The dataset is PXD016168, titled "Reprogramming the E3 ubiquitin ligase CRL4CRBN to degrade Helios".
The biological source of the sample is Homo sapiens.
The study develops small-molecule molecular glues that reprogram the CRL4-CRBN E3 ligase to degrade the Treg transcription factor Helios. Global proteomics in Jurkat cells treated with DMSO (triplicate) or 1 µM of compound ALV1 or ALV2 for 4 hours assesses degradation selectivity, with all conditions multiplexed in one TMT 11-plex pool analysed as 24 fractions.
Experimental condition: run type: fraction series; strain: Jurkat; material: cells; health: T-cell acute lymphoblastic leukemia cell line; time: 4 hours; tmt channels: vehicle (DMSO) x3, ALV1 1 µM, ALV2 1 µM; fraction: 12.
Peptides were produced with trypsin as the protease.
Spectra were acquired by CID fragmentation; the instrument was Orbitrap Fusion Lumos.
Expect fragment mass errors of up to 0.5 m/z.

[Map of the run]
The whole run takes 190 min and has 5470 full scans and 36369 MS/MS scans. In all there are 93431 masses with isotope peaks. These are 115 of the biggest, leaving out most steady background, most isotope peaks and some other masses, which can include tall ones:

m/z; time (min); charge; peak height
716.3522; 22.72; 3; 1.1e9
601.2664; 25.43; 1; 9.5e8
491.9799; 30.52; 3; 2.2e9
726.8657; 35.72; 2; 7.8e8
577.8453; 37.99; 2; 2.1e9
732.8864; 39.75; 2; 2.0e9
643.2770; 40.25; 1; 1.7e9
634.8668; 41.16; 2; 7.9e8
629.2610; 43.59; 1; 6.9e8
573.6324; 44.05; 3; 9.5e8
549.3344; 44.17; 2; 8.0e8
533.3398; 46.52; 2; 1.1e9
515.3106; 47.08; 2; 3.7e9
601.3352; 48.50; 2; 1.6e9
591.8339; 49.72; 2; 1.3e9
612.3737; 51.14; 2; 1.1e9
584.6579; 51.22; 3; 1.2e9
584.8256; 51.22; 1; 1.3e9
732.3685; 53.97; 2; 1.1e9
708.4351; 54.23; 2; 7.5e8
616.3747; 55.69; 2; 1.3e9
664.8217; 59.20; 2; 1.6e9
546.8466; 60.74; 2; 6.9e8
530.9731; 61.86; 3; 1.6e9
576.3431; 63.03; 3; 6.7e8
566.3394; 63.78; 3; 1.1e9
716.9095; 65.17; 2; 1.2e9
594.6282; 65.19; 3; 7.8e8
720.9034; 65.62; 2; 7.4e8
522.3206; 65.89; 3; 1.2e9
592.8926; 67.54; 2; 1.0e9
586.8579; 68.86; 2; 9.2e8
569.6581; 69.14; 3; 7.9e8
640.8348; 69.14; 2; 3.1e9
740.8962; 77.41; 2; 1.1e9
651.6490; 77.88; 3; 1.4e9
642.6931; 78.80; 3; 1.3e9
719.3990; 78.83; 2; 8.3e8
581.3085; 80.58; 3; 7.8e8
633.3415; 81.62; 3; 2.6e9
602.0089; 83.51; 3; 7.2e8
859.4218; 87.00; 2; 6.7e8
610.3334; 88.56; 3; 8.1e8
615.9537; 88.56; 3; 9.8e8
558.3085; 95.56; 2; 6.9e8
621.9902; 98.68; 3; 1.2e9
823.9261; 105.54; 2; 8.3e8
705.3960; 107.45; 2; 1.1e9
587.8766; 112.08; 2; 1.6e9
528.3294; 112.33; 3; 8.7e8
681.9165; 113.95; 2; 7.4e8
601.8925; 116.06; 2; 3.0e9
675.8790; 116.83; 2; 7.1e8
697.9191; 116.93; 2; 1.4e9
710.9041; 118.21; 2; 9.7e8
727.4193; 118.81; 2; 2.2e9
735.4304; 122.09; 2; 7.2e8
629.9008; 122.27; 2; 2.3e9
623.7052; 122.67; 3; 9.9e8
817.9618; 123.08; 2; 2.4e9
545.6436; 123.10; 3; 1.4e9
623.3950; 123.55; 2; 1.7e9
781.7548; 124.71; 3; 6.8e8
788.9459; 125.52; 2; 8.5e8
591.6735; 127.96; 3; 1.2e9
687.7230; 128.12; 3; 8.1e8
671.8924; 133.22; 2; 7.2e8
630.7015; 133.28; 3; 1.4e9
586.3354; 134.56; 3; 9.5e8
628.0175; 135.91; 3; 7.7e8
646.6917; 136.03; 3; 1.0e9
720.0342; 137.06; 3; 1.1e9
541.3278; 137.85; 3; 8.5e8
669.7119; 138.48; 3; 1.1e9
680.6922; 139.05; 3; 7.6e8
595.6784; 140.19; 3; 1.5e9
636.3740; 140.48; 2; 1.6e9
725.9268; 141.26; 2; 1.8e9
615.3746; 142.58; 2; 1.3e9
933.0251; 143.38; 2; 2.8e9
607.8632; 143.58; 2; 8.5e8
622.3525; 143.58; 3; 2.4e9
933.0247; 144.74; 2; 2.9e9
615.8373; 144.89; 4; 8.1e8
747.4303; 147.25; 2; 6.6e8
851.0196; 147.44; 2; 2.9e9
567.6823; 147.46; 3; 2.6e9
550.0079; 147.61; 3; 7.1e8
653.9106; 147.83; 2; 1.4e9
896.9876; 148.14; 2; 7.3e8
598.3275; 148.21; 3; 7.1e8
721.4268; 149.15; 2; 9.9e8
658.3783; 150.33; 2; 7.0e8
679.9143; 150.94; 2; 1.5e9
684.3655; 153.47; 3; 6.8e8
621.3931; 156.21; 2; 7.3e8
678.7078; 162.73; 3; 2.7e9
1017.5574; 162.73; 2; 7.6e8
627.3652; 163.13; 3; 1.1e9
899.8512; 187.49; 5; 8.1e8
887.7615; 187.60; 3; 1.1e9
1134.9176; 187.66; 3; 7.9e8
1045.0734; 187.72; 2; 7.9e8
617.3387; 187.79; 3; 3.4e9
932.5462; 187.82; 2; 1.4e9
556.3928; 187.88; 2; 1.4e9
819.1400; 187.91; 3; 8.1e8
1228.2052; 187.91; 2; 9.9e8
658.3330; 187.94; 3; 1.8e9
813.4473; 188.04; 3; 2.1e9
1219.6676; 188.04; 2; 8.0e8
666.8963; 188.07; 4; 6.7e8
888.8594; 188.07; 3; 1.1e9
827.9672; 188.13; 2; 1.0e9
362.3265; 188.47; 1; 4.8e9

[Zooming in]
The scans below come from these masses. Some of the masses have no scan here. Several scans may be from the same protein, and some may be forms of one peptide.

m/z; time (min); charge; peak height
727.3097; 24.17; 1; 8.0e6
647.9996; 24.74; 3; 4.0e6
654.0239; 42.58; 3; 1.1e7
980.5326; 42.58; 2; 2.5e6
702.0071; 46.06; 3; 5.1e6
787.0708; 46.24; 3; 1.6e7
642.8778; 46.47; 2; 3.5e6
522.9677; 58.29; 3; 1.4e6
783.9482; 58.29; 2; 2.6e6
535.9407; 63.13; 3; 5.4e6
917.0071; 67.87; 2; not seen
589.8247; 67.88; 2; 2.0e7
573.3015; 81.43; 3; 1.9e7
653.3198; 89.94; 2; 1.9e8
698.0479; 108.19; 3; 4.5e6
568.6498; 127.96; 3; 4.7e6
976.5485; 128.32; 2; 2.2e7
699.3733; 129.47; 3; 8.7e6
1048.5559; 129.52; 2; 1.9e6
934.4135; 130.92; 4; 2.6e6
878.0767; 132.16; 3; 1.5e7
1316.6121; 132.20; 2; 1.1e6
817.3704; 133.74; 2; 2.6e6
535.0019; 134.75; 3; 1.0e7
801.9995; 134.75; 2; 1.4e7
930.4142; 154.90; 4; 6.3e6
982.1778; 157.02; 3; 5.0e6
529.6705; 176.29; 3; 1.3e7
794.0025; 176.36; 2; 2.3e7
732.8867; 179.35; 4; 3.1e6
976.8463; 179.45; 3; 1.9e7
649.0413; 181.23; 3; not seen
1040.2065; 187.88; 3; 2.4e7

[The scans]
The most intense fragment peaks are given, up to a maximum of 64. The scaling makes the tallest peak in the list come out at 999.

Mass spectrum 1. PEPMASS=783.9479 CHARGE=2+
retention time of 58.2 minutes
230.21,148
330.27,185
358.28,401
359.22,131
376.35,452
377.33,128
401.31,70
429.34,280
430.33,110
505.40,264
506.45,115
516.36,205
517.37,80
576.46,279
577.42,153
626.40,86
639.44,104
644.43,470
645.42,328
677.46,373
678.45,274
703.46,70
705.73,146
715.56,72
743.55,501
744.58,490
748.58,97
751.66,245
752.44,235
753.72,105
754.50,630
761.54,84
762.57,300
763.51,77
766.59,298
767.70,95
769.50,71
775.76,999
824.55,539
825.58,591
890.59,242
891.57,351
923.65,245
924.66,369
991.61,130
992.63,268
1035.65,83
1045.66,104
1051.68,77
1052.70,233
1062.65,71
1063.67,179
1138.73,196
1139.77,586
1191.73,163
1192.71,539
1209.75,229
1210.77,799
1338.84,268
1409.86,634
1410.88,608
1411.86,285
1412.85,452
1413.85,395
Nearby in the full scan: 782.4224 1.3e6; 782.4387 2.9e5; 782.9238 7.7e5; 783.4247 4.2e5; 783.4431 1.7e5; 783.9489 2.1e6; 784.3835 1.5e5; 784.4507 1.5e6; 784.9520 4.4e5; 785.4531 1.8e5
Top candidate: (+229.16)-QASQVFTAEK(+229.16) (very strong, 99%)
From: Zinc finger-containing ubiquitin peptidase 1 (ZUP1, Q96AP4)
Fragment ions: 330.27 a1, 358.28 b1, 359.22 b1 M+1, 376.35 y1, 377.33 y1 M+1, 401.31 a2, 429.34 b2, 430.33 b2 M+1, 505.40 y2, 506.45 y2 M+1, 516.36 b3, 576.46 y3, 626.40 b4-18, 644.43 b4, 677.46 y4, 715.56 a5, 743.55 b5, 824.55 y5, 890.59 b6, 923.65 y6, 991.61 b7, 1045.66 b8-17, 1051.68 y7, 1062.65 b8, 1138.73 y8, 1191.73 b9, 1192.71 y9-17, 1209.75 y9

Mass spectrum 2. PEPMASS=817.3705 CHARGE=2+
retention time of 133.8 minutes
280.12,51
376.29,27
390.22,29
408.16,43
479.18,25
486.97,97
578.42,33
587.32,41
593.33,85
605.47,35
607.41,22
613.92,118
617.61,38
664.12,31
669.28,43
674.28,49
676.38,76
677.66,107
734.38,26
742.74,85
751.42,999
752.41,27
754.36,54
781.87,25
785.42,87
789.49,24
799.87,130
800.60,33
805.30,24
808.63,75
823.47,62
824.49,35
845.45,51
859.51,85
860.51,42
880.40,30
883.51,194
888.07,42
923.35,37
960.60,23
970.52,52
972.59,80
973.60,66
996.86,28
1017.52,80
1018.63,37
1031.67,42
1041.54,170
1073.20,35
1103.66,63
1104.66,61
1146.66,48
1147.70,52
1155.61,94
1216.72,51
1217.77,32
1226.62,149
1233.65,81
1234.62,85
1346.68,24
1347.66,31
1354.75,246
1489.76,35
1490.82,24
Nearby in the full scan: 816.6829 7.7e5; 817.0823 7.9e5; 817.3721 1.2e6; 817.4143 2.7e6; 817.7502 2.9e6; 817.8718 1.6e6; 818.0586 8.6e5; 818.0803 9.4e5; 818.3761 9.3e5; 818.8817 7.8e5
Top candidate: (+229.16)-DFDFESANAQFN (very strong, 99%)
From: Protein LSM14 homolog A (LSM14A, Q8ND56) (or a close relative)
Fragment ions: 280.12 y2, 390.22 y3-18, 408.16 y3, 479.18 y4, 593.33 y5, 607.41 b3, 734.38 y7-17, 751.42 y7, 752.41 y7 M+1, 754.36 b4, 808.63 p-18^2+, 880.40 y8, 883.51 b5, 970.52 b6, 1041.54 b7, 1155.61 b8, 1226.62 b9, 1354.75 b10

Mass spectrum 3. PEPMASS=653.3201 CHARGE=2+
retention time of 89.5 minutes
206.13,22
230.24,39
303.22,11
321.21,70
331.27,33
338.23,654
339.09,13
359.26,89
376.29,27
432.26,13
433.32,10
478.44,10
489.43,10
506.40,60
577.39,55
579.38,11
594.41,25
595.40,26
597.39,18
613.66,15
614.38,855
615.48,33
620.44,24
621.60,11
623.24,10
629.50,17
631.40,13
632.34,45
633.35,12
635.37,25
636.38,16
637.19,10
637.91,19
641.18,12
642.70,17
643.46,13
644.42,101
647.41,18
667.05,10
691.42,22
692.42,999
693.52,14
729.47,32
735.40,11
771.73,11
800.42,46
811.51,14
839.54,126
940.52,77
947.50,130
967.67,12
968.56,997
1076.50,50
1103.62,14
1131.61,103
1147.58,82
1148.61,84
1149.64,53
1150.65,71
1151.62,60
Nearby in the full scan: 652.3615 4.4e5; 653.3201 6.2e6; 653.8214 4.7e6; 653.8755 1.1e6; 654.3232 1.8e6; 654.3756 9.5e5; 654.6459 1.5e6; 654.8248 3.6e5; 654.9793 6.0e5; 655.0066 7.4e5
Top candidate: (+229.16)-EFADFEYR (very strong, 99%)
From: Protein LSM14 homolog A (LSM14A, Q8ND56)
Fragment ions: 321.21 y2-17, 331.27 a1, 338.23 y2, 359.26 b1, 506.40 b2, 577.39 b3, 614.38 y4, 615.48 y4 M+1, 644.42 p-18^2+, 692.42 b4, 693.52 b4 M+1, 729.47 y5, 800.42 y6, 839.54 b5, 940.52 a6, 947.50 y7, 968.56 b6, 1131.61 b7

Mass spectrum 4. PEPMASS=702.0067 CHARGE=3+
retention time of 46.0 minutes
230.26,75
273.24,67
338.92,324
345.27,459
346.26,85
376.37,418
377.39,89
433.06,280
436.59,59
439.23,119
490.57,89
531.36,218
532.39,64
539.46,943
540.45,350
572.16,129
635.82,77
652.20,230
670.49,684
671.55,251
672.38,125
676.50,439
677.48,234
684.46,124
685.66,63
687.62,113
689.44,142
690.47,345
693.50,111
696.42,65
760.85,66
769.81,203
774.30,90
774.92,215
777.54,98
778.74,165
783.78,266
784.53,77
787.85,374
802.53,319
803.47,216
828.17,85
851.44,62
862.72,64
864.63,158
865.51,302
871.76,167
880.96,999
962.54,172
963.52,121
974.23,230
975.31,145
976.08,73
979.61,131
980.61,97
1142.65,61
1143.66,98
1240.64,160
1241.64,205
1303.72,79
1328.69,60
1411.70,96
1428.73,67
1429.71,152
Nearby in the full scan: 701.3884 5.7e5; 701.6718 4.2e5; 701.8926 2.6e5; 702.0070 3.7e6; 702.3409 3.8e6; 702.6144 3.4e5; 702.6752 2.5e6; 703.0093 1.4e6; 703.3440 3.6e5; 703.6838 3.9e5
Top candidate: (+229.16)-N(+0.98)ADGTIC(+57.02)YDSTHYK(+229.16) (strong, 90%)
From: Aldo-keto reductase family 1 member A1 (AKR1A1, P14550)
Fragment ions: 338.92 y3^2+, 345.27 b1, 376.37 y1, 377.39 y1 M+1, 433.06 y5^2+, 490.57 y6^2+, 531.36 b3, 532.39 b3 M+1, 539.46 y2, 540.45 y2 M+1, 572.16 y7^2+, 652.20 y8^2+, 676.50 y3, 677.48 y3 M+1, 689.44 b5, 696.42 p-18^3+, 777.54 y4, 783.78 b12^2+, 784.53 b6-18, 787.85 y11^2+, 802.53 b6, 864.63 y5, 962.54 b7, 963.52 b7 M+1, 979.61 y6, 980.61 y6 M+1, 1142.65 y7, 1240.64 b9, 1411.70 b11-17, 1428.73 b11

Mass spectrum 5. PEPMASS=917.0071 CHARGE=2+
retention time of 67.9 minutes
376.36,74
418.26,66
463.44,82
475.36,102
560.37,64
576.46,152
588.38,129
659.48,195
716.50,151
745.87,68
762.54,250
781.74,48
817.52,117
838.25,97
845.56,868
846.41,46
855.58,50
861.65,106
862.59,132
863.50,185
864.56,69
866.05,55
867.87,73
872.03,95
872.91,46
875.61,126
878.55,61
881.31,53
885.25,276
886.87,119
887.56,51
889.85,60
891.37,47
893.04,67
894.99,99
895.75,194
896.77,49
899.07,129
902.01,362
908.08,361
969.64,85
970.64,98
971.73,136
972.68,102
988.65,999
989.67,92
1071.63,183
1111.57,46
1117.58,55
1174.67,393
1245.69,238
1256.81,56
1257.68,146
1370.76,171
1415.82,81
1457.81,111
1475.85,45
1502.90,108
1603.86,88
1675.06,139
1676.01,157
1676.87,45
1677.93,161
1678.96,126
Top candidate: (+229.16)-TSGLAGEPEGELSK(+229.16) (very strong, 99%)
From: Transport and Golgi organization protein 1 homolog (MIA3, Q5JRA6)
Fragment ions: 376.36 y1, 418.26 b2, 463.44 y2, 475.36 b3, 560.37 a4, 576.46 y3, 588.38 b4, 659.48 b5, 716.50 b6, 762.54 y5, 817.52 a7, 845.56 b7, 846.41 b7 M+1, 908.08 p-18^2+, 970.64 y7-18, 988.65 y7, 989.67 y7 M+1, 1071.63 b9, 1111.57 b10-17, 1117.58 y8, 1174.67 y9, 1245.69 y10, 1257.68 b11, 1370.76 b12, 1415.82 y12, 1457.81 b13, 1502.90 y13

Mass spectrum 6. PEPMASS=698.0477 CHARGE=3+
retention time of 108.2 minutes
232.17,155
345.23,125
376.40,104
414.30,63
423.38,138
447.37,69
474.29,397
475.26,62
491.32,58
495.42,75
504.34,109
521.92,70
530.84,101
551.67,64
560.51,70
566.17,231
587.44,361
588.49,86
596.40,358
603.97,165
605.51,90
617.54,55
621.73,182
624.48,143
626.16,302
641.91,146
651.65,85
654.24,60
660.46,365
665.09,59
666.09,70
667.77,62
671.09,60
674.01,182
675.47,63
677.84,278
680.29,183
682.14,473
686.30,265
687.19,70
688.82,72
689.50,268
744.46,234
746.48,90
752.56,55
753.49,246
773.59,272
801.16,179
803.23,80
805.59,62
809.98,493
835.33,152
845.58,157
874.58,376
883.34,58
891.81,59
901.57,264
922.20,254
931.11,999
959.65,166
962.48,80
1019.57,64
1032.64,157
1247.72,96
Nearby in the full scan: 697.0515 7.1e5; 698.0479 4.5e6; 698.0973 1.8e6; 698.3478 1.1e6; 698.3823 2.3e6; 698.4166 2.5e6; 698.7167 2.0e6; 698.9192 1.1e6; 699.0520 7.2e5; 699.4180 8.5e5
Top candidate: K(+229.16)TESAVSQMQSVIELGR (strong, 95%)
From: Isoleucine--tRNA ligase, cytoplasmic (IARS1, P41252)
Fragment ions: 232.17 y2, 345.23 y3, 423.38 b6^2+, 474.29 y4, 475.26 y4 M+1, 521.92 b8-18^2+, 530.84 b8^2+, 560.51 a3, 587.44 y5, 596.40 b9^2+, 624.48 y11^2+, 660.46 b10^2+, 665.09 y12-18^2+, 674.01 y12^2+, 675.47 b4, 746.48 b5, 773.59 y7, 801.16 b13-18^2+, 809.98 b13^2+, 845.58 b6, 874.58 b14^2+, 901.57 y8, 922.20 b15-18^2+, 931.11 b15^2+, 959.65 b16^2+, 1032.64 y9, 1247.72 y11

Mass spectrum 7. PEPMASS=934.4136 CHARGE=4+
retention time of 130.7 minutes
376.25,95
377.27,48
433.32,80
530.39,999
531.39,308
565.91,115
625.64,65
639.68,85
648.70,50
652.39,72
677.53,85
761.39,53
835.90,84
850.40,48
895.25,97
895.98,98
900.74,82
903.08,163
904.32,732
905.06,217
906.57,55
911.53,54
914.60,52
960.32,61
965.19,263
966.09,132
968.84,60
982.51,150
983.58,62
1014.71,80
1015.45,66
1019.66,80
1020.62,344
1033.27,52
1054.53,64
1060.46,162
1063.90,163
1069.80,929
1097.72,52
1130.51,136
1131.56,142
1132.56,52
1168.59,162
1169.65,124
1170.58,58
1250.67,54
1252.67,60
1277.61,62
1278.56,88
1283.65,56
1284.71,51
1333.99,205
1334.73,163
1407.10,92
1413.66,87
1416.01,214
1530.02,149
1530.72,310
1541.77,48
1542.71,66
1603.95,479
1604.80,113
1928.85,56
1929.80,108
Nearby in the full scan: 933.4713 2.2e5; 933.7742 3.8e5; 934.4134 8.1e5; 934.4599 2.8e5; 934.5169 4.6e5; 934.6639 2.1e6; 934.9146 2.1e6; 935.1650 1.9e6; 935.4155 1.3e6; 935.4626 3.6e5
Top candidate: (+229.16)-M(+15.99)AGFDGSAWDEEEEEPPDHQYYNDFPGK(+229.16) (very strong, 99%)
From: SHC-transforming protein 1 (SHC1, P29353)
Fragment ions: 376.25 y1, 433.32 y2, 530.39 y3, 531.39 y3 M+1, 652.39 b4, 677.53 y4, 835.90 b13^2+, 900.74 b14^2+, 904.32 y13^2+, 906.57 y6, 911.53 b7, 965.19 b15^2+, 968.84 y14^2+, 982.51 b8, 983.58 b8 M+1, 1033.27 y15^2+, 1069.80 y7, 1097.72 y16^2+, 1168.59 b9, 1169.65 b9 M+1, 1283.65 b10, 1284.71 b10 M+1, 1333.99 b21^2+, 1530.02 b24^2+, 1541.77 b12, 1928.85 b15

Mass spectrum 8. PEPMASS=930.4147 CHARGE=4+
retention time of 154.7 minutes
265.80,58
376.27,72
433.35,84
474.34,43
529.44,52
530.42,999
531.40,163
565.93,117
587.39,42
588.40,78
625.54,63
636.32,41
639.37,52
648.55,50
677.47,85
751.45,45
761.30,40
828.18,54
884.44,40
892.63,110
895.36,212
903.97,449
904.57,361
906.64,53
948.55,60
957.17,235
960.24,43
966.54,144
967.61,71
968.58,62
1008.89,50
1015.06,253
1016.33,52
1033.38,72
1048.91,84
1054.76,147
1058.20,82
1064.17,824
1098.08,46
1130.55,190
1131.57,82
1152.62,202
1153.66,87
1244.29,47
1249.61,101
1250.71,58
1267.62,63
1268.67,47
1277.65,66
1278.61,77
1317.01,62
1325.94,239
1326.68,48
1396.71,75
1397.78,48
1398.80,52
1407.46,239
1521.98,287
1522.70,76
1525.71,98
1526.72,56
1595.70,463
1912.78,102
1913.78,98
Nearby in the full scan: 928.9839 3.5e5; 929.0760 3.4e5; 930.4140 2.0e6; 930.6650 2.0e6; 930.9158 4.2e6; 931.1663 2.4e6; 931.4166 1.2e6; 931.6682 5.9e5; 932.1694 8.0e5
Against scan 7, this peptide measures about 16.00 Da lighter. Shared peaks include that scan's y1, y2, y3, y4, y6 and y13^2+. Moved by the same mass: scan 7's b4 to 636.32, b7 to 895.36, b8 to 966.54, b9 to 1152.62, b10 to 1267.62.
Top candidate: (+229.16)-MAGFDGSAWDEEEEEPPDHQYYNDFPGK(+229.16) (very strong, 99%)
From: SHC-transforming protein 1 (SHC1, P29353)
Fragment ions: 265.80 y3^2+, 376.27 y1, 433.35 y2, 530.42 y3, 531.40 y3 M+1, 636.32 b4, 677.47 y4, 751.45 b5, 892.63 b14^2+, 895.36 b7, 903.97 y13^2+, 906.64 y6, 957.17 b15^2+, 966.54 b8, 967.61 b8 M+1, 1152.62 b9, 1153.66 b9 M+1, 1244.29 b20^2+, 1249.61 b10-18, 1250.71 b10-18 M+1, 1267.62 b10, 1268.67 b10 M+1, 1325.94 b21^2+, 1396.71 b11, 1397.78 b11 M+1, 1407.46 b22^2+, 1521.98 b24^2+, 1525.71 b12, 1526.72 b12 M+1, 1912.78 b15, 1913.78 b15 M+1

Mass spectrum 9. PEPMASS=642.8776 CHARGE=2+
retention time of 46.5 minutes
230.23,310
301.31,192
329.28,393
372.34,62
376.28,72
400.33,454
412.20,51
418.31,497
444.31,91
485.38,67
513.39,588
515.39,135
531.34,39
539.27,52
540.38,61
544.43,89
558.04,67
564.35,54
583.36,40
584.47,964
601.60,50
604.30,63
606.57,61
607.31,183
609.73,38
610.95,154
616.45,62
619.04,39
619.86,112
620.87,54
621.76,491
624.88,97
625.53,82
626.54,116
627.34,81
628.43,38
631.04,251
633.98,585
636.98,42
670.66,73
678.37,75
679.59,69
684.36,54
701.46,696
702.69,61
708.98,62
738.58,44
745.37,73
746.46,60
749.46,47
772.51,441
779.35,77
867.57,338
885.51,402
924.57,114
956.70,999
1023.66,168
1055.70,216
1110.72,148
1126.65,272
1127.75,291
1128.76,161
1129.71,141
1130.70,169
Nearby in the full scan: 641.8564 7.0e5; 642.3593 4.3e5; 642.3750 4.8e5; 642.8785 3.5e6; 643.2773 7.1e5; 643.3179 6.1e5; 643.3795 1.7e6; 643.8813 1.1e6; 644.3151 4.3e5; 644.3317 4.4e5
Top candidate: (+229.16)-VALAPGEGVSR (very strong, 99%)
From: DENN domain-containing protein 1C (DENND1C, Q8IV53)
Fragment ions: 301.31 a1, 329.28 b1, 372.34 a2, 400.33 b2, 418.31 y4, 485.38 a3, 513.39 b3, 584.47 b4, 604.30 y6, 633.98 p-18^2+, 684.36 y7-17, 701.46 y7, 738.58 b6, 772.51 y8, 867.57 b7, 885.51 y9, 924.57 b8, 956.70 y10, 1023.66 b9, 1110.72 b10

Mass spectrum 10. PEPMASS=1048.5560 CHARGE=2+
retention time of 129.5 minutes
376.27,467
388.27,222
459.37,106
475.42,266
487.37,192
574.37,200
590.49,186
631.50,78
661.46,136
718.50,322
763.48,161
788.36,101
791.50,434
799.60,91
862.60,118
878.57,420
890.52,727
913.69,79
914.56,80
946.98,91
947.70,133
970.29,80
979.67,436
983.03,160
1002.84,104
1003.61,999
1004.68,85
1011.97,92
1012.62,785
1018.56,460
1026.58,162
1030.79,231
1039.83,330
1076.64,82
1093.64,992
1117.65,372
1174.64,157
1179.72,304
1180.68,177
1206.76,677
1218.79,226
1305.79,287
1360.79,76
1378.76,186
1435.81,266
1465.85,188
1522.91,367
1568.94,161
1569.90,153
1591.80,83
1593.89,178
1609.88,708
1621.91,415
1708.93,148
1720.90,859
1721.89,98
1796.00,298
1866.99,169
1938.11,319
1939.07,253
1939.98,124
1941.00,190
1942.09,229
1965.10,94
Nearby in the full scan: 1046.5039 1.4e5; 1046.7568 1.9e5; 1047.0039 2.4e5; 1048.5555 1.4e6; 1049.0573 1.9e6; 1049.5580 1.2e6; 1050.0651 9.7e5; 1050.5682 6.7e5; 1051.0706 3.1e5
Top candidate: (+229.16)-ASVSGC(+57.02)VINTC(+57.02)GWVK(+229.16) (very strong, 99%)
From: Polyribonucleotide 5'-hydroxyl-kinase Clp1 (CLP1, Q92989)
Fragment ions: 376.27 y1, 388.27 b2, 459.37 a3, 475.42 y2, 487.37 b3, 574.37 b4, 631.50 b5, 661.46 y3, 718.50 y4, 763.48 a6, 791.50 b6, 878.57 y5, 890.52 b7, 979.67 y6, 1003.61 b8, 1004.68 b8 M+1, 1039.83 p-18^2+, 1076.64 y7-17, 1093.64 y7, 1117.65 b9, 1206.76 y8, 1218.79 b10, 1305.79 y9, 1360.79 b11-18, 1378.76 b11, 1435.81 b12, 1465.85 y10, 1522.91 y11, 1591.80 y12-18, 1593.89 a13, 1609.88 y12, 1621.91 b13, 1708.93 y13, 1720.90 b14, 1721.89 b14 M+1, 1796.00 y14

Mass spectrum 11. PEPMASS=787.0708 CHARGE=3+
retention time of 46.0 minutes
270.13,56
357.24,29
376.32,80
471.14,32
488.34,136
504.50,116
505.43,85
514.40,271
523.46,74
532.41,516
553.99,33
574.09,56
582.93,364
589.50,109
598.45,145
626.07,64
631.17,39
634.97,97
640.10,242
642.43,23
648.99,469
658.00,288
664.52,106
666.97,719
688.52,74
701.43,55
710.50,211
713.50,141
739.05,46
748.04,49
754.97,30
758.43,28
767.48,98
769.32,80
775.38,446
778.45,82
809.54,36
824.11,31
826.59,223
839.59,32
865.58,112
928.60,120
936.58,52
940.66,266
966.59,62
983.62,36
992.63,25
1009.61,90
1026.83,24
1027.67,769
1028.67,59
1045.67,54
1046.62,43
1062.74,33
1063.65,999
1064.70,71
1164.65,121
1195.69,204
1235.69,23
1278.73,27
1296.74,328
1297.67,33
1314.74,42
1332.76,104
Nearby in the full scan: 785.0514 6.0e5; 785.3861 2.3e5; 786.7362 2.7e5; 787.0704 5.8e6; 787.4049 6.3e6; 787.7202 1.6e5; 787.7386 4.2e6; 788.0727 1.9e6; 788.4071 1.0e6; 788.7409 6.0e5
Top candidate: (+229.16)-EEPGALNSPATPTSNC(+57.02)QK(+229.16) (very strong, 99%)
From: DENN domain-containing protein 1C (DENND1C, Q8IV53)
Fragment ions: 376.32 y1, 488.34 b2, 504.50 y2, 514.40 b8^2+, 532.41 y7^2+, 553.99 b9-18^2+, 582.93 y8^2+, 589.50 b10-18^2+, 598.45 b10^2+, 640.10 b11-18^2+, 642.43 b4, 648.99 b11^2+, 658.00 y10-18^2+, 664.52 y3, 666.97 y10^2+, 688.52 b12-18^2+, 701.43 y11-18^2+, 710.50 y11^2+, 713.50 b5, 739.05 b13-18^2+, 748.04 b13^2+, 767.48 y12^2+, 778.45 y4, 824.11 y13^2+, 826.59 b6, 839.59 b15-18^2+, 865.58 y5, 928.60 b16^2+, 936.58 y16^2+, 940.66 b7, 966.59 y6, 983.62 b17-18^2+, 1009.61 b8-18, 1027.67 b8, 1028.67 b8 M+1, 1045.67 y7-18, 1063.65 y7, 1064.70 y7 M+1, 1164.65 y8, 1195.69 b10, 1235.69 y9, 1278.73 b11-18, 1296.74 b11, 1297.67 b11 M+1, 1314.74 y10-18, 1332.76 y10

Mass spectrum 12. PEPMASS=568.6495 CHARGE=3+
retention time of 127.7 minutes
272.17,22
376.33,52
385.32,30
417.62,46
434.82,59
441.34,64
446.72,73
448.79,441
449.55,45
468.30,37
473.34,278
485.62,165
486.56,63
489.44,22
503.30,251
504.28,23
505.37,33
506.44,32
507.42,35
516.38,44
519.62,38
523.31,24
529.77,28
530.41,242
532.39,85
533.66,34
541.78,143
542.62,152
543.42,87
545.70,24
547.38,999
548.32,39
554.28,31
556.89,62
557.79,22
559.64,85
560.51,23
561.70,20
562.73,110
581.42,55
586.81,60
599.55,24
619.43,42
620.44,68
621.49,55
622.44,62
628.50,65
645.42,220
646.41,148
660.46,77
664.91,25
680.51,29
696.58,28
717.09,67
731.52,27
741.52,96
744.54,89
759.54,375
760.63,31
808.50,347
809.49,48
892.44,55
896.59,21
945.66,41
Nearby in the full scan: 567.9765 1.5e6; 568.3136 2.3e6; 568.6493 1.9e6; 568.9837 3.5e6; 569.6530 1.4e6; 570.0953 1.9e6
Top candidate: (+229.16)-DTLSIHYLM(+15.99)LPR (very strong, 99%)
From: Isoleucine--tRNA ligase, cytoplasmic (IARS1, P41252)
Fragment ions: 272.17 y2, 385.32 y3, 448.79 b6^2+, 473.34 y7^2+, 532.39 y4, 562.73 p-18^3+, 645.42 y5, 660.46 b9^2+, 680.51 y11^2+, 717.09 b10^2+, 741.52 b5-18, 759.54 b5, 760.63 b5 M+1, 808.50 y6, 809.49 y6 M+1, 896.59 b6, 945.66 y7

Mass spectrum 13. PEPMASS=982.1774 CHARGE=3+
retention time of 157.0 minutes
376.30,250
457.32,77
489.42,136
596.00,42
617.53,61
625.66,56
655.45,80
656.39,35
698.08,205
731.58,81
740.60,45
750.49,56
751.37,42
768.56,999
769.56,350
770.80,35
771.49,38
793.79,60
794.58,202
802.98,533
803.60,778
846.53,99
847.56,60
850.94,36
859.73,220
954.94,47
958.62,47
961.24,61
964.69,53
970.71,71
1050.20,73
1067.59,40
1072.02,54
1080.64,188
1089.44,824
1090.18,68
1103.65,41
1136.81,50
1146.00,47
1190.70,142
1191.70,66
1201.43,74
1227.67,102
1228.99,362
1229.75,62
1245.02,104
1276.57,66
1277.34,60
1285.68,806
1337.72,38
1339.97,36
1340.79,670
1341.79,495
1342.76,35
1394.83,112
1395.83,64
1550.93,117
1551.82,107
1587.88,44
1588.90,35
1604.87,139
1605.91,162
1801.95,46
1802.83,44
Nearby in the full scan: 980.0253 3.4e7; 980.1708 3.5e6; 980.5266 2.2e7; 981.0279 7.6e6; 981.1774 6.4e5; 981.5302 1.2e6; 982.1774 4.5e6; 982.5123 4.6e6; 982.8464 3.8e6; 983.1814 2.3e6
Top candidate: (+229.16)-VGAPTIPDSC(+57.02)LPLGM(+15.99)SQEDNQLK(+229.16) (very strong, 99%)
From: Polyribonucleotide 5'-hydroxyl-kinase Clp1 (CLP1, Q92989)
Fragment ions: 376.30 y1, 457.32 b3, 489.42 y2, 596.00 y8^2+, 617.53 y3, 655.45 b5, 656.39 b5 M+1, 698.08 y10^2+, 731.58 y4, 740.60 a6, 750.49 b6-18, 768.56 b6, 769.56 b6 M+1, 802.98 y12^2+, 846.53 y5, 859.73 y13^2+, 958.62 y6-17, 1050.20 b18^2+, 1067.59 b9, 1089.44 y17^2+, 1103.65 y7, 1136.81 y18-18^2+, 1190.70 y8, 1191.70 y8 M+1, 1227.67 b10, 1228.99 b21^2+, 1245.02 y20^2+, 1337.72 y9, 1340.79 b11, 1341.79 b11 M+1, 1394.83 y10, 1395.83 y10 M+1, 1550.93 b13, 1551.82 b13 M+1, 1587.88 y12-17, 1588.90 y12-17 M+1, 1604.87 y12, 1605.91 y12 M+1

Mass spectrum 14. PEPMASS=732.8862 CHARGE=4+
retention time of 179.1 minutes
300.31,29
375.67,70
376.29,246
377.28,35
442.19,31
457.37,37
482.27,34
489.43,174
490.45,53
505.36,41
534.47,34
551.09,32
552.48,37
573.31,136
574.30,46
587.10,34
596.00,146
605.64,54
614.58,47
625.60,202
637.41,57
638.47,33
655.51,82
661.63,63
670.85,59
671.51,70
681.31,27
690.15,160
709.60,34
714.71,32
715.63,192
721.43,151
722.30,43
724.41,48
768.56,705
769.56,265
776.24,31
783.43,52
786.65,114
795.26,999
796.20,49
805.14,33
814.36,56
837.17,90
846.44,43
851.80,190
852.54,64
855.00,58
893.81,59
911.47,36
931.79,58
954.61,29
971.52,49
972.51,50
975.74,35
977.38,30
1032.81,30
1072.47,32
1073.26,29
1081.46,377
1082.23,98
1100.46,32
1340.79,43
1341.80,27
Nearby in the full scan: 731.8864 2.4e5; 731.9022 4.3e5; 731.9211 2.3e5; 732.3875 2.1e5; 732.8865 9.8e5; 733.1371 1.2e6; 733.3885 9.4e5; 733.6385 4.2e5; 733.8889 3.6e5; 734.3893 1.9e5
Against scan 13, this peptide measures about 15.99 Da lighter. The peaks in common include that scan's b3, b5, b6, b11, y1, y2, y5 and y8^2+. Shifted by that mass, divided by the ion's charge: scan 13's y10^2+ to 690.15, y12^2+ to 795.26, y13^2+ to 851.80, y17^2+ to 1081.46.
Top candidate: (+229.16)-VGAPTIPDSC(+57.02)LPLGMSQEDNQLK(+229.16) (very strong, 99%)
From: Polyribonucleotide 5'-hydroxyl-kinase Clp1 (CLP1, Q92989)
Fragment ions: 376.29 y1, 377.28 y1 M+1, 457.37 b3, 489.43 y2, 490.45 y2 M+1, 596.00 y8^2+, 637.41 b5-18, 655.51 b5, 690.15 y10^2+, 768.56 b6, 769.56 b6 M+1, 795.26 y12^2+, 846.44 y5, 851.80 y13^2+, 931.79 y14^2+, 1032.81 y16^2+, 1081.46 y17^2+, 1340.79 b11, 1341.80 b11 M+1

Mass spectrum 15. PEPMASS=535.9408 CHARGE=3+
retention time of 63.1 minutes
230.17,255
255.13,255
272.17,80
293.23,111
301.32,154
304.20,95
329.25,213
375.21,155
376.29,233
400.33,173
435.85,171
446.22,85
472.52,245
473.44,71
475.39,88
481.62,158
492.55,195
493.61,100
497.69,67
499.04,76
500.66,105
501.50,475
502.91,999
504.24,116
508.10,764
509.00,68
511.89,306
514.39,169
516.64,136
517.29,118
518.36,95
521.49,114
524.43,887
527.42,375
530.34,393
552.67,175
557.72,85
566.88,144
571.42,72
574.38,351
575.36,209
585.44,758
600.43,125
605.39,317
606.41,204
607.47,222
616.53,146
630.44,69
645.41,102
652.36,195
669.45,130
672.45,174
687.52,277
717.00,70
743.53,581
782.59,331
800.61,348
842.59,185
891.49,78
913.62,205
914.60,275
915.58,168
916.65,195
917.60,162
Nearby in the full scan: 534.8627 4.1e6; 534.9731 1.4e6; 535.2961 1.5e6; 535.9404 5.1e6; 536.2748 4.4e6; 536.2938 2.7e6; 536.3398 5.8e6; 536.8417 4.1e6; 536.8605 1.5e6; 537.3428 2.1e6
Top candidate: (+229.16)-DFLPDGSAAQAER (very strong, 99%)
From: tRNA-splicing endonuclease subunit Sen54 (TSEN54, Q7Z6J9)
Fragment ions: 304.20 y2, 375.21 y3, 481.62 b7^2+, 501.50 y10^2+, 508.10 b8-18^2+, 530.34 p-18^3+, 557.72 y11^2+, 574.38 y5, 605.39 b3, 607.47 b10-18^2+, 616.53 b10^2+, 645.41 y6

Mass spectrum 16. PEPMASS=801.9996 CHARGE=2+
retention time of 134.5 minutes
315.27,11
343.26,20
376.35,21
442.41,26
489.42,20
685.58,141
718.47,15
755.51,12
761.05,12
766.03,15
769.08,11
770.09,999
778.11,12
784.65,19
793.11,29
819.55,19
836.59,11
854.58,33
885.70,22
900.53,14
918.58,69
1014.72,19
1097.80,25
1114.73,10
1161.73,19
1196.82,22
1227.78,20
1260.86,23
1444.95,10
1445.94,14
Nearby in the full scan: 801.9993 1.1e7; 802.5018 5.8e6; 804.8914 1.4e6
Top candidate: (+229.16)-IVM(+15.99)ETVPVLK(+229.16) (very strong, 99%)
From: NF-kappa-B essential modulator (IKBKG, Q9Y6K9)
Fragment ions: 376.35 y1, 442.41 b2, 489.42 y2, 685.58 y4, 718.47 b4, 793.11 p-18^2+, 819.55 b5, 885.70 y6, 918.58 b6, 1114.73 b8, 1227.78 b9, 1260.86 y9

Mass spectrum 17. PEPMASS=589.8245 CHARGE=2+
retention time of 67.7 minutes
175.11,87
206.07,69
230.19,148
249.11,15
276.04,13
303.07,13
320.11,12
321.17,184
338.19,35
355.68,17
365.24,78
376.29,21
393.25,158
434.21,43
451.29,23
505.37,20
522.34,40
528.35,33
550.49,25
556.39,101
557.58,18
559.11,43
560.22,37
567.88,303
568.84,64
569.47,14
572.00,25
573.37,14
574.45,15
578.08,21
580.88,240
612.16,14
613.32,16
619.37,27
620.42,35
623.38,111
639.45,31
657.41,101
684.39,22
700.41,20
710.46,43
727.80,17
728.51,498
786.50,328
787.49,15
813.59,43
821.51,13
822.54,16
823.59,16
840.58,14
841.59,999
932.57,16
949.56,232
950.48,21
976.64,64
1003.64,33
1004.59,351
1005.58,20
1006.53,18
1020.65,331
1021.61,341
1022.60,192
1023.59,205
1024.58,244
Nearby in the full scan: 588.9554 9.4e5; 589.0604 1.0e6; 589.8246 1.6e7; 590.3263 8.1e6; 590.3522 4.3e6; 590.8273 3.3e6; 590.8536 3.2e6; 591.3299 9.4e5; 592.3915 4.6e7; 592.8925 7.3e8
Top candidate: (+229.16)-YYTALYR (very strong, 99%)
From: CCAAT/enhancer-binding protein zeta (CEBPZ, Q03701)
Fragment ions: 175.11 y1, 321.17 y2-17, 338.19 y2, 365.24 a1, 393.25 b1, 434.21 y3-17, 451.29 y3, 522.34 y4, 528.35 a2, 556.39 b2, 557.58 b2 M+1, 580.88 p-18^2+, 623.38 y5, 639.45 b3-18, 657.41 b3, 710.46 b4-18, 728.51 b4, 786.50 y6, 787.49 y6 M+1, 813.59 a5, 841.59 b5, 976.64 a6, 1004.59 b6, 1005.58 b6 M+1

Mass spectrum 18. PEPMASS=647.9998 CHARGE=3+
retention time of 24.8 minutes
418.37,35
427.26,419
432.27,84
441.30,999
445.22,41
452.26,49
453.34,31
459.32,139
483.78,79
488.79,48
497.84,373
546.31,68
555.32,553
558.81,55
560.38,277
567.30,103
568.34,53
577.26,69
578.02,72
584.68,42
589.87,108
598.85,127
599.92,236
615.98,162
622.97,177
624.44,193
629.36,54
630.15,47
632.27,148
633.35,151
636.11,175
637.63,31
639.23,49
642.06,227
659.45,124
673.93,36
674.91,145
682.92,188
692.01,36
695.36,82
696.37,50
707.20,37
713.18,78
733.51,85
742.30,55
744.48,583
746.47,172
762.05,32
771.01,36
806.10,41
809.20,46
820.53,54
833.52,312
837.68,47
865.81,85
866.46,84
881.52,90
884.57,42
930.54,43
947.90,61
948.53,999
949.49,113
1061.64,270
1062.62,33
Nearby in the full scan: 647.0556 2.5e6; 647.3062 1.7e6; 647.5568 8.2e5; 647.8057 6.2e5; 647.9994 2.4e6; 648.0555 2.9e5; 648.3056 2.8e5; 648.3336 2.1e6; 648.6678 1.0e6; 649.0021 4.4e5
Top candidate: (+229.16)-SAGPSDHIDSSVTGVQR (very strong, 99%)
From: NEDD4-binding protein 1 (N4BP1, O75113)
Fragment ions: 427.26 b3-18, 441.30 y4-18 or b7^2+, 459.32 y4, 497.84 b8^2+, 555.32 b9^2+, 560.38 y5, 589.87 b10-18^2+, 598.85 b10^2+, 599.92 y11^2+, 629.36 b5, 633.35 b11-18^2+, 642.06 p-18^3+, 659.45 y6, 682.92 b12-18^2+, 733.51 b13-18^2+, 744.48 b6, 746.47 y7, 771.01 b14^2+, 820.53 b15^2+, 833.52 y8, 881.52 b7, 884.57 b16^2+, 930.54 y9-18, 948.53 y9, 949.49 y9 M+1, 1061.64 y10, 1062.62 y10 M+1

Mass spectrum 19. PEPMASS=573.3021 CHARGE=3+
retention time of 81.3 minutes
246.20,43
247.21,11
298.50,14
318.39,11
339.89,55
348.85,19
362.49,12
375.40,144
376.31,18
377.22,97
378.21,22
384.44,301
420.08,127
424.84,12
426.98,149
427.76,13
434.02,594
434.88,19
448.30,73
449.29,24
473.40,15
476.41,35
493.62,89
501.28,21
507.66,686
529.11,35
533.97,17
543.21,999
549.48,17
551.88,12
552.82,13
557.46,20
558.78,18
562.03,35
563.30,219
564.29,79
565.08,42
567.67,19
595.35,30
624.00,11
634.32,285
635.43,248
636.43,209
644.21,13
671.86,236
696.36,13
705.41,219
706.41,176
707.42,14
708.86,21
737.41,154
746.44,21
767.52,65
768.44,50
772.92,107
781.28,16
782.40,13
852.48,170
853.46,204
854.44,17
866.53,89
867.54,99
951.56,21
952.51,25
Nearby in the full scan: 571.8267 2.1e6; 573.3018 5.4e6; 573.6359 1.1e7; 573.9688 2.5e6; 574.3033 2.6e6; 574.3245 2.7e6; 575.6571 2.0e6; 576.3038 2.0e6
Top candidate: (+229.16)-HEVTAVFAADAMAR (very strong, 99%)
From: 2-hydroxyacyl-CoA lyase 2 (ILVBL, A1L0T0)
Fragment ions: 246.20 y2, 377.22 y3, 378.21 y3 M+1, 384.44 b5^2+, 426.98 y8^2+, 434.02 b6^2+, 448.30 y4, 449.29 y4 M+1, 476.41 y9^2+, 507.66 b7^2+, 543.21 b8^2+, 563.30 y5, 564.29 y5 M+1, 595.35 b3, 634.32 y6, 705.41 y7, 767.52 b5, 852.48 y8, 866.53 b6, 951.56 y9

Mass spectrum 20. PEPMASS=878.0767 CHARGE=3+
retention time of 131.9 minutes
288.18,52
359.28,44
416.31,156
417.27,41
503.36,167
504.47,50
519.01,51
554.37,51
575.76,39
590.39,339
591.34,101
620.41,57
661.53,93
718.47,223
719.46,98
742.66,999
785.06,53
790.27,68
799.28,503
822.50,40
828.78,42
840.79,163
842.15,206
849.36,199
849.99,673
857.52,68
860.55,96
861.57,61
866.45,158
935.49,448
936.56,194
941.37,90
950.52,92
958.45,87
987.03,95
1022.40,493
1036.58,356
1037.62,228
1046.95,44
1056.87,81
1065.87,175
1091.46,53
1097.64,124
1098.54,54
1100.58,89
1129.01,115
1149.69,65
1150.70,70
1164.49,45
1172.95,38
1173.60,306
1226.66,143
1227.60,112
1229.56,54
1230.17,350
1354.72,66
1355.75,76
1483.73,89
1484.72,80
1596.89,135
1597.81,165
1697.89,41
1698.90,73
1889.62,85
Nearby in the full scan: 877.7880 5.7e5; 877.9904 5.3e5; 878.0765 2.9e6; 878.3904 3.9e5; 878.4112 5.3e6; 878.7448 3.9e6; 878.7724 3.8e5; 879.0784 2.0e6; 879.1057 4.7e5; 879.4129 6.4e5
Top candidate: (+229.16)-GEGFSDQFEQEITGC(+57.02)GASSGALR (very strong, 99%)
From: DENN domain-containing protein 1C (DENND1C, Q8IV53)
Fragment ions: 288.18 y2, 359.28 y3, 416.31 y4 or b2, 503.36 y5, 504.47 y5 M+1, 519.01 y11^2+, 590.39 y6, 591.34 y6 M+1, 620.41 b4, 661.53 y7, 718.47 y8, 719.46 y8 M+1, 742.66 b11^2+, 799.28 b12^2+, 822.50 b6, 842.15 y16^2+, 849.36 b13^2+, 860.55 y9-18, 861.57 y9-18 M+1, 935.49 y10, 936.56 y10 M+1, 950.52 b7, 1022.40 b17^2+, 1036.58 y11, 1037.62 y11 M+1, 1065.87 b18^2+, 1097.64 b8, 1098.54 b8 M+1, 1149.69 y12, 1226.66 b9, 1227.60 b9 M+1, 1229.56 b22^2+, 1354.72 b10, 1483.73 b11, 1484.72 b11 M+1, 1596.89 b12, 1597.81 b12 M+1, 1697.89 b13

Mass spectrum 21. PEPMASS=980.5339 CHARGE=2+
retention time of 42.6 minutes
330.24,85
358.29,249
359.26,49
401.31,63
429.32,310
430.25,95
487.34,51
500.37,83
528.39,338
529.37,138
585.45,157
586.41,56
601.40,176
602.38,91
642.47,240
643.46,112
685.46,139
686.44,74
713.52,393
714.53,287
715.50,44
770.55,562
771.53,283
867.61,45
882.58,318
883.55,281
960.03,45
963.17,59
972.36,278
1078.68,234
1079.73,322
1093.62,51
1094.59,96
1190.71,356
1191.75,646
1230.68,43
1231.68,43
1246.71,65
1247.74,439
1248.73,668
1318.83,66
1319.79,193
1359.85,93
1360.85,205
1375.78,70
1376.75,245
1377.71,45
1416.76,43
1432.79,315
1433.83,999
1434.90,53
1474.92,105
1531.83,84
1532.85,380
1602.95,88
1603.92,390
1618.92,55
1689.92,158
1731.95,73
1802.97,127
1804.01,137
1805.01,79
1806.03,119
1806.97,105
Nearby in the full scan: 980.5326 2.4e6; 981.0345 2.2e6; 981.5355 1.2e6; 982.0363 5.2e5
Top candidate: (+229.16)-QAVGGAGPPNPAINGSAPR (very strong, 99%)
From: SHC-transforming protein 1 (SHC1, P29353)
Fragment ions: 330.24 a1, 358.29 b1, 359.26 b1 M+1, 401.31 a2, 429.32 b2, 487.34 y5, 500.37 a3, 528.39 b3, 529.37 b3 M+1, 585.45 b4, 586.41 b4 M+1, 601.40 y6, 602.38 y6 M+1, 642.47 b5, 643.46 b5 M+1, 685.46 a6, 713.52 b6, 770.55 b7, 771.53 b7 M+1, 867.61 b8, 882.58 y9, 972.36 p-17^2+, 1078.68 b10, 1093.62 y11, 1190.71 y12, 1230.68 y13-17, 1246.71 b12, 1247.74 y13, 1318.83 y14, 1359.85 b13, 1375.78 y15, 1432.79 y16, 1531.83 y17, 1602.95 y18

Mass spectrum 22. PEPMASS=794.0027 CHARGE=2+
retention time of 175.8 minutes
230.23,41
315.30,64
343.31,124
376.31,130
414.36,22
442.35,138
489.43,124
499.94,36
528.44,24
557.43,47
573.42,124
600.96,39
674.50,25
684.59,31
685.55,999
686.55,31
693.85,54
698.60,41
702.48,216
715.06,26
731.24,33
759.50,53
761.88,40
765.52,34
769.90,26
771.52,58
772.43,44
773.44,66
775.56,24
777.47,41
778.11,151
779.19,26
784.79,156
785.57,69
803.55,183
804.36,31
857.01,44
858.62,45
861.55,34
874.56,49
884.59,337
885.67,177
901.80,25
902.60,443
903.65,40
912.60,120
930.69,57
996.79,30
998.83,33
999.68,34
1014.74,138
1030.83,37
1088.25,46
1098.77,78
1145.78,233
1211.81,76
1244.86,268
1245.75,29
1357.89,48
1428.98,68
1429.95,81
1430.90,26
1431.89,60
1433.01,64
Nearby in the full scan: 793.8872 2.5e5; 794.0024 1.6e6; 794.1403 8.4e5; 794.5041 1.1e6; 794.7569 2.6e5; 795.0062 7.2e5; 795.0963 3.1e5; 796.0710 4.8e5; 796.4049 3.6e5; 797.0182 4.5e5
Compared with scan 16, the neutral mass is about 15.99 Da lighter. The peaks in common include scan 16's b2, y1, y2, y4 and y6. Shifted by that mass: scan 16's b4 to 702.48, b5 to 803.55, b6 to 902.60, b8 to 1098.77, b9 to 1211.81.
Top candidate: (+229.16)-IVMETVPVLK(+229.16) (very strong, 99%)
From: NF-kappa-B essential modulator (IKBKG, Q9Y6K9)
Fragment ions: 315.30 a1, 343.31 b1, 376.31 y1, 414.36 a2, 442.35 b2, 489.43 y2, 573.42 b3, 674.50 a4, 684.59 b4-18, 685.55 y4, 686.55 y4 M+1, 702.48 b4, 775.56 a5, 803.55 b5, 804.36 b5 M+1, 874.56 a6, 884.59 b6-18, 885.67 y6, 902.60 b6, 903.65 b6 M+1, 996.79 y7-18, 999.68 b7, 1014.74 y7, 1098.77 b8, 1145.78 y8, 1211.81 b9, 1244.86 y9, 1245.75 y9 M+1

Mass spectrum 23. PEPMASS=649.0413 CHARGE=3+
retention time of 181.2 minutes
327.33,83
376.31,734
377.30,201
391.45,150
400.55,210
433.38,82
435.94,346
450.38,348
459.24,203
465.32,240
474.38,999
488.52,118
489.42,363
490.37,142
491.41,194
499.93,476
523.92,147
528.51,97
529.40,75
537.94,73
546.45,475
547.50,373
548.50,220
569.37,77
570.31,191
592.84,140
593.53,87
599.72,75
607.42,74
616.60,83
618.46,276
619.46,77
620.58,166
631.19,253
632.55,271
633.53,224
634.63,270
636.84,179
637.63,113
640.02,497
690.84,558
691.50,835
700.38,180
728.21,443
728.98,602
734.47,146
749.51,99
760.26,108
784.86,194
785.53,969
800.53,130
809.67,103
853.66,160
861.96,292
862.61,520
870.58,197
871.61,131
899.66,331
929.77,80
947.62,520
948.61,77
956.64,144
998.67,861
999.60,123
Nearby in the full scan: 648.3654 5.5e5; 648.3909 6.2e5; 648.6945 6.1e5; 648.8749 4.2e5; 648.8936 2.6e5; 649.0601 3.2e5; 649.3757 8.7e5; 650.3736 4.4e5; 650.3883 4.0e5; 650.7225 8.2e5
Top candidate: (+229.16)-NLEDVVVPTMEIK(+229.16) (very strong, 99%)
From: Serine-protein kinase ATM (ATM, Q13315)
Fragment ions: 376.31 y1, 377.30 y1 M+1, 450.38 b6^2+, 474.38 y6^2+, 489.42 y2, 490.37 y2 M+1, 499.93 b7^2+, 523.92 y7^2+, 569.37 b3-17, 618.46 y3, 619.46 y3 M+1, 728.98 b11^2+, 749.51 y4, 785.53 b12^2+, 800.53 b5, 899.66 b6, 947.62 y6, 948.61 y6 M+1, 998.67 b7, 999.60 b7 M+1

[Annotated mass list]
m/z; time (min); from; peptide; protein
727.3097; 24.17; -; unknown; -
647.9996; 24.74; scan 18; (+229.16)-SAGPSDHIDSSVTGVQR; N4BP1
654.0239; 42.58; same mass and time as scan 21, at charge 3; (+229.16)-QAVGGAGPPNPAINGSAPR; SHC1
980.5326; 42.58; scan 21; (+229.16)-QAVGGAGPPNPAINGSAPR; SHC1
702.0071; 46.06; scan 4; (+229.16)-N(+0.98)ADGTIC(+57.02)YDSTHYK(+229.16); AKR1A1
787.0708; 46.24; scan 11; (+229.16)-EEPGALNSPATPTSNC(+57.02)QK(+229.16); DENND1C
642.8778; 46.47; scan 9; (+229.16)-VALAPGEGVSR; DENND1C
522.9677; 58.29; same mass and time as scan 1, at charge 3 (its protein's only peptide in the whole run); (+229.16)-QASQVFTAEK(+229.16); ZUP1 (rests on one peptide)
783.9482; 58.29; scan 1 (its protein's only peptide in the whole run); (+229.16)-QASQVFTAEK(+229.16); ZUP1 (rests on one peptide)
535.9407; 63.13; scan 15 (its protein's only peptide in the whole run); (+229.16)-DFLPDGSAAQAER; TSEN54 (rests on one peptide)
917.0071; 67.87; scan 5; (+229.16)-TSGLAGEPEGELSK(+229.16); MIA3
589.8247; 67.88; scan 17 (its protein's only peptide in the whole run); (+229.16)-YYTALYR; CEBPZ (rests on one peptide)
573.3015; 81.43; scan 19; (+229.16)-HEVTAVFAADAMAR; ILVBL
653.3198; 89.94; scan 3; (+229.16)-EFADFEYR; LSM14A
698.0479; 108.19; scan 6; K(+229.16)TESAVSQMQSVIELGR; IARS1
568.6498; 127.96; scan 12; (+229.16)-DTLSIHYLM(+15.99)LPR; IARS1
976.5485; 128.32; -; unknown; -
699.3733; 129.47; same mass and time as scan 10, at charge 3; (+229.16)-ASVSGC(+57.02)VINTC(+57.02)GWVK(+229.16); CLP1
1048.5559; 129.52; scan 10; (+229.16)-ASVSGC(+57.02)VINTC(+57.02)GWVK(+229.16); CLP1
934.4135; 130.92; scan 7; (+229.16)-M(+15.99)AGFDGSAWDEEEEEPPDHQYYNDFPGK(+229.16); SHC1
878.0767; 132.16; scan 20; (+229.16)-GEGFSDQFEQEITGC(+57.02)GASSGALR; DENND1C
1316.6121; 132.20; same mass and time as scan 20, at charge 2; (+229.16)-GEGFSDQFEQEITGC(+57.02)GASSGALR; DENND1C
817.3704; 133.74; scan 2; (+229.16)-DFDFESANAQFN; LSM14A (or a close relative)
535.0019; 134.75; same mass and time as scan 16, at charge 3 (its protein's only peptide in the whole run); (+229.16)-IVM(+15.99)ETVPVLK(+229.16); IKBKG (rests on one peptide)
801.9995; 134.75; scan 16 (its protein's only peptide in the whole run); (+229.16)-IVM(+15.99)ETVPVLK(+229.16); IKBKG (rests on one peptide)
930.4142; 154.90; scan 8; (+229.16)-MAGFDGSAWDEEEEEPPDHQYYNDFPGK(+229.16); SHC1
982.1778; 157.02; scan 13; (+229.16)-VGAPTIPDSC(+57.02)LPLGM(+15.99)SQEDNQLK(+229.16); CLP1
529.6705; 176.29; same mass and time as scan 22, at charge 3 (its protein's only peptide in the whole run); (+229.16)-IVMETVPVLK(+229.16); IKBKG (rests on one peptide)
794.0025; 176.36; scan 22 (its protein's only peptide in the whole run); (+229.16)-IVMETVPVLK(+229.16); IKBKG (rests on one peptide)
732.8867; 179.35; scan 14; (+229.16)-VGAPTIPDSC(+57.02)LPLGMSQEDNQLK(+229.16); CLP1
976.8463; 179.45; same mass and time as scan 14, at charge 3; (+229.16)-VGAPTIPDSC(+57.02)LPLGMSQEDNQLK(+229.16); CLP1
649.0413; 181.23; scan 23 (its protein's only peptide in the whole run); (+229.16)-NLEDVVVPTMEIK(+229.16); ATM (rests on one peptide)
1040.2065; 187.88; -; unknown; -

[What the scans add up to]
- Scans 2 and 3: 2 peptides of Protein LSM14 homolog A (LSM14A, Q8ND56). These scans cover residues 295-306 and 449-456 of its 463 residues. 1 of the peptides could also come from a close relative.
- Scans 6 and 12: 2 peptides of Isoleucine--tRNA ligase, cytoplasmic (IARS1, P41252). These scans cover residues 797-808 and 817-833 of its 1262 residues.
- Scans 7, 8 and 21: 2 peptides of SHC-transforming protein 1 (SHC1, P29353). These scans cover residues 329-356 and 438-456 of its 583 residues.
- Scans 9, 11 and 20: 3 peptides of DENN domain-containing protein 1C (DENND1C, Q8IV53). These scans cover residues 320-330, 398-420 and 766-783 of its 801 residues.
- Scans 10, 13 and 14: 2 peptides of Polyribonucleotide 5'-hydroxyl-kinase Clp1 (CLP1, Q92989). These scans cover residues 221-235 and 329-351 of its 425 residues.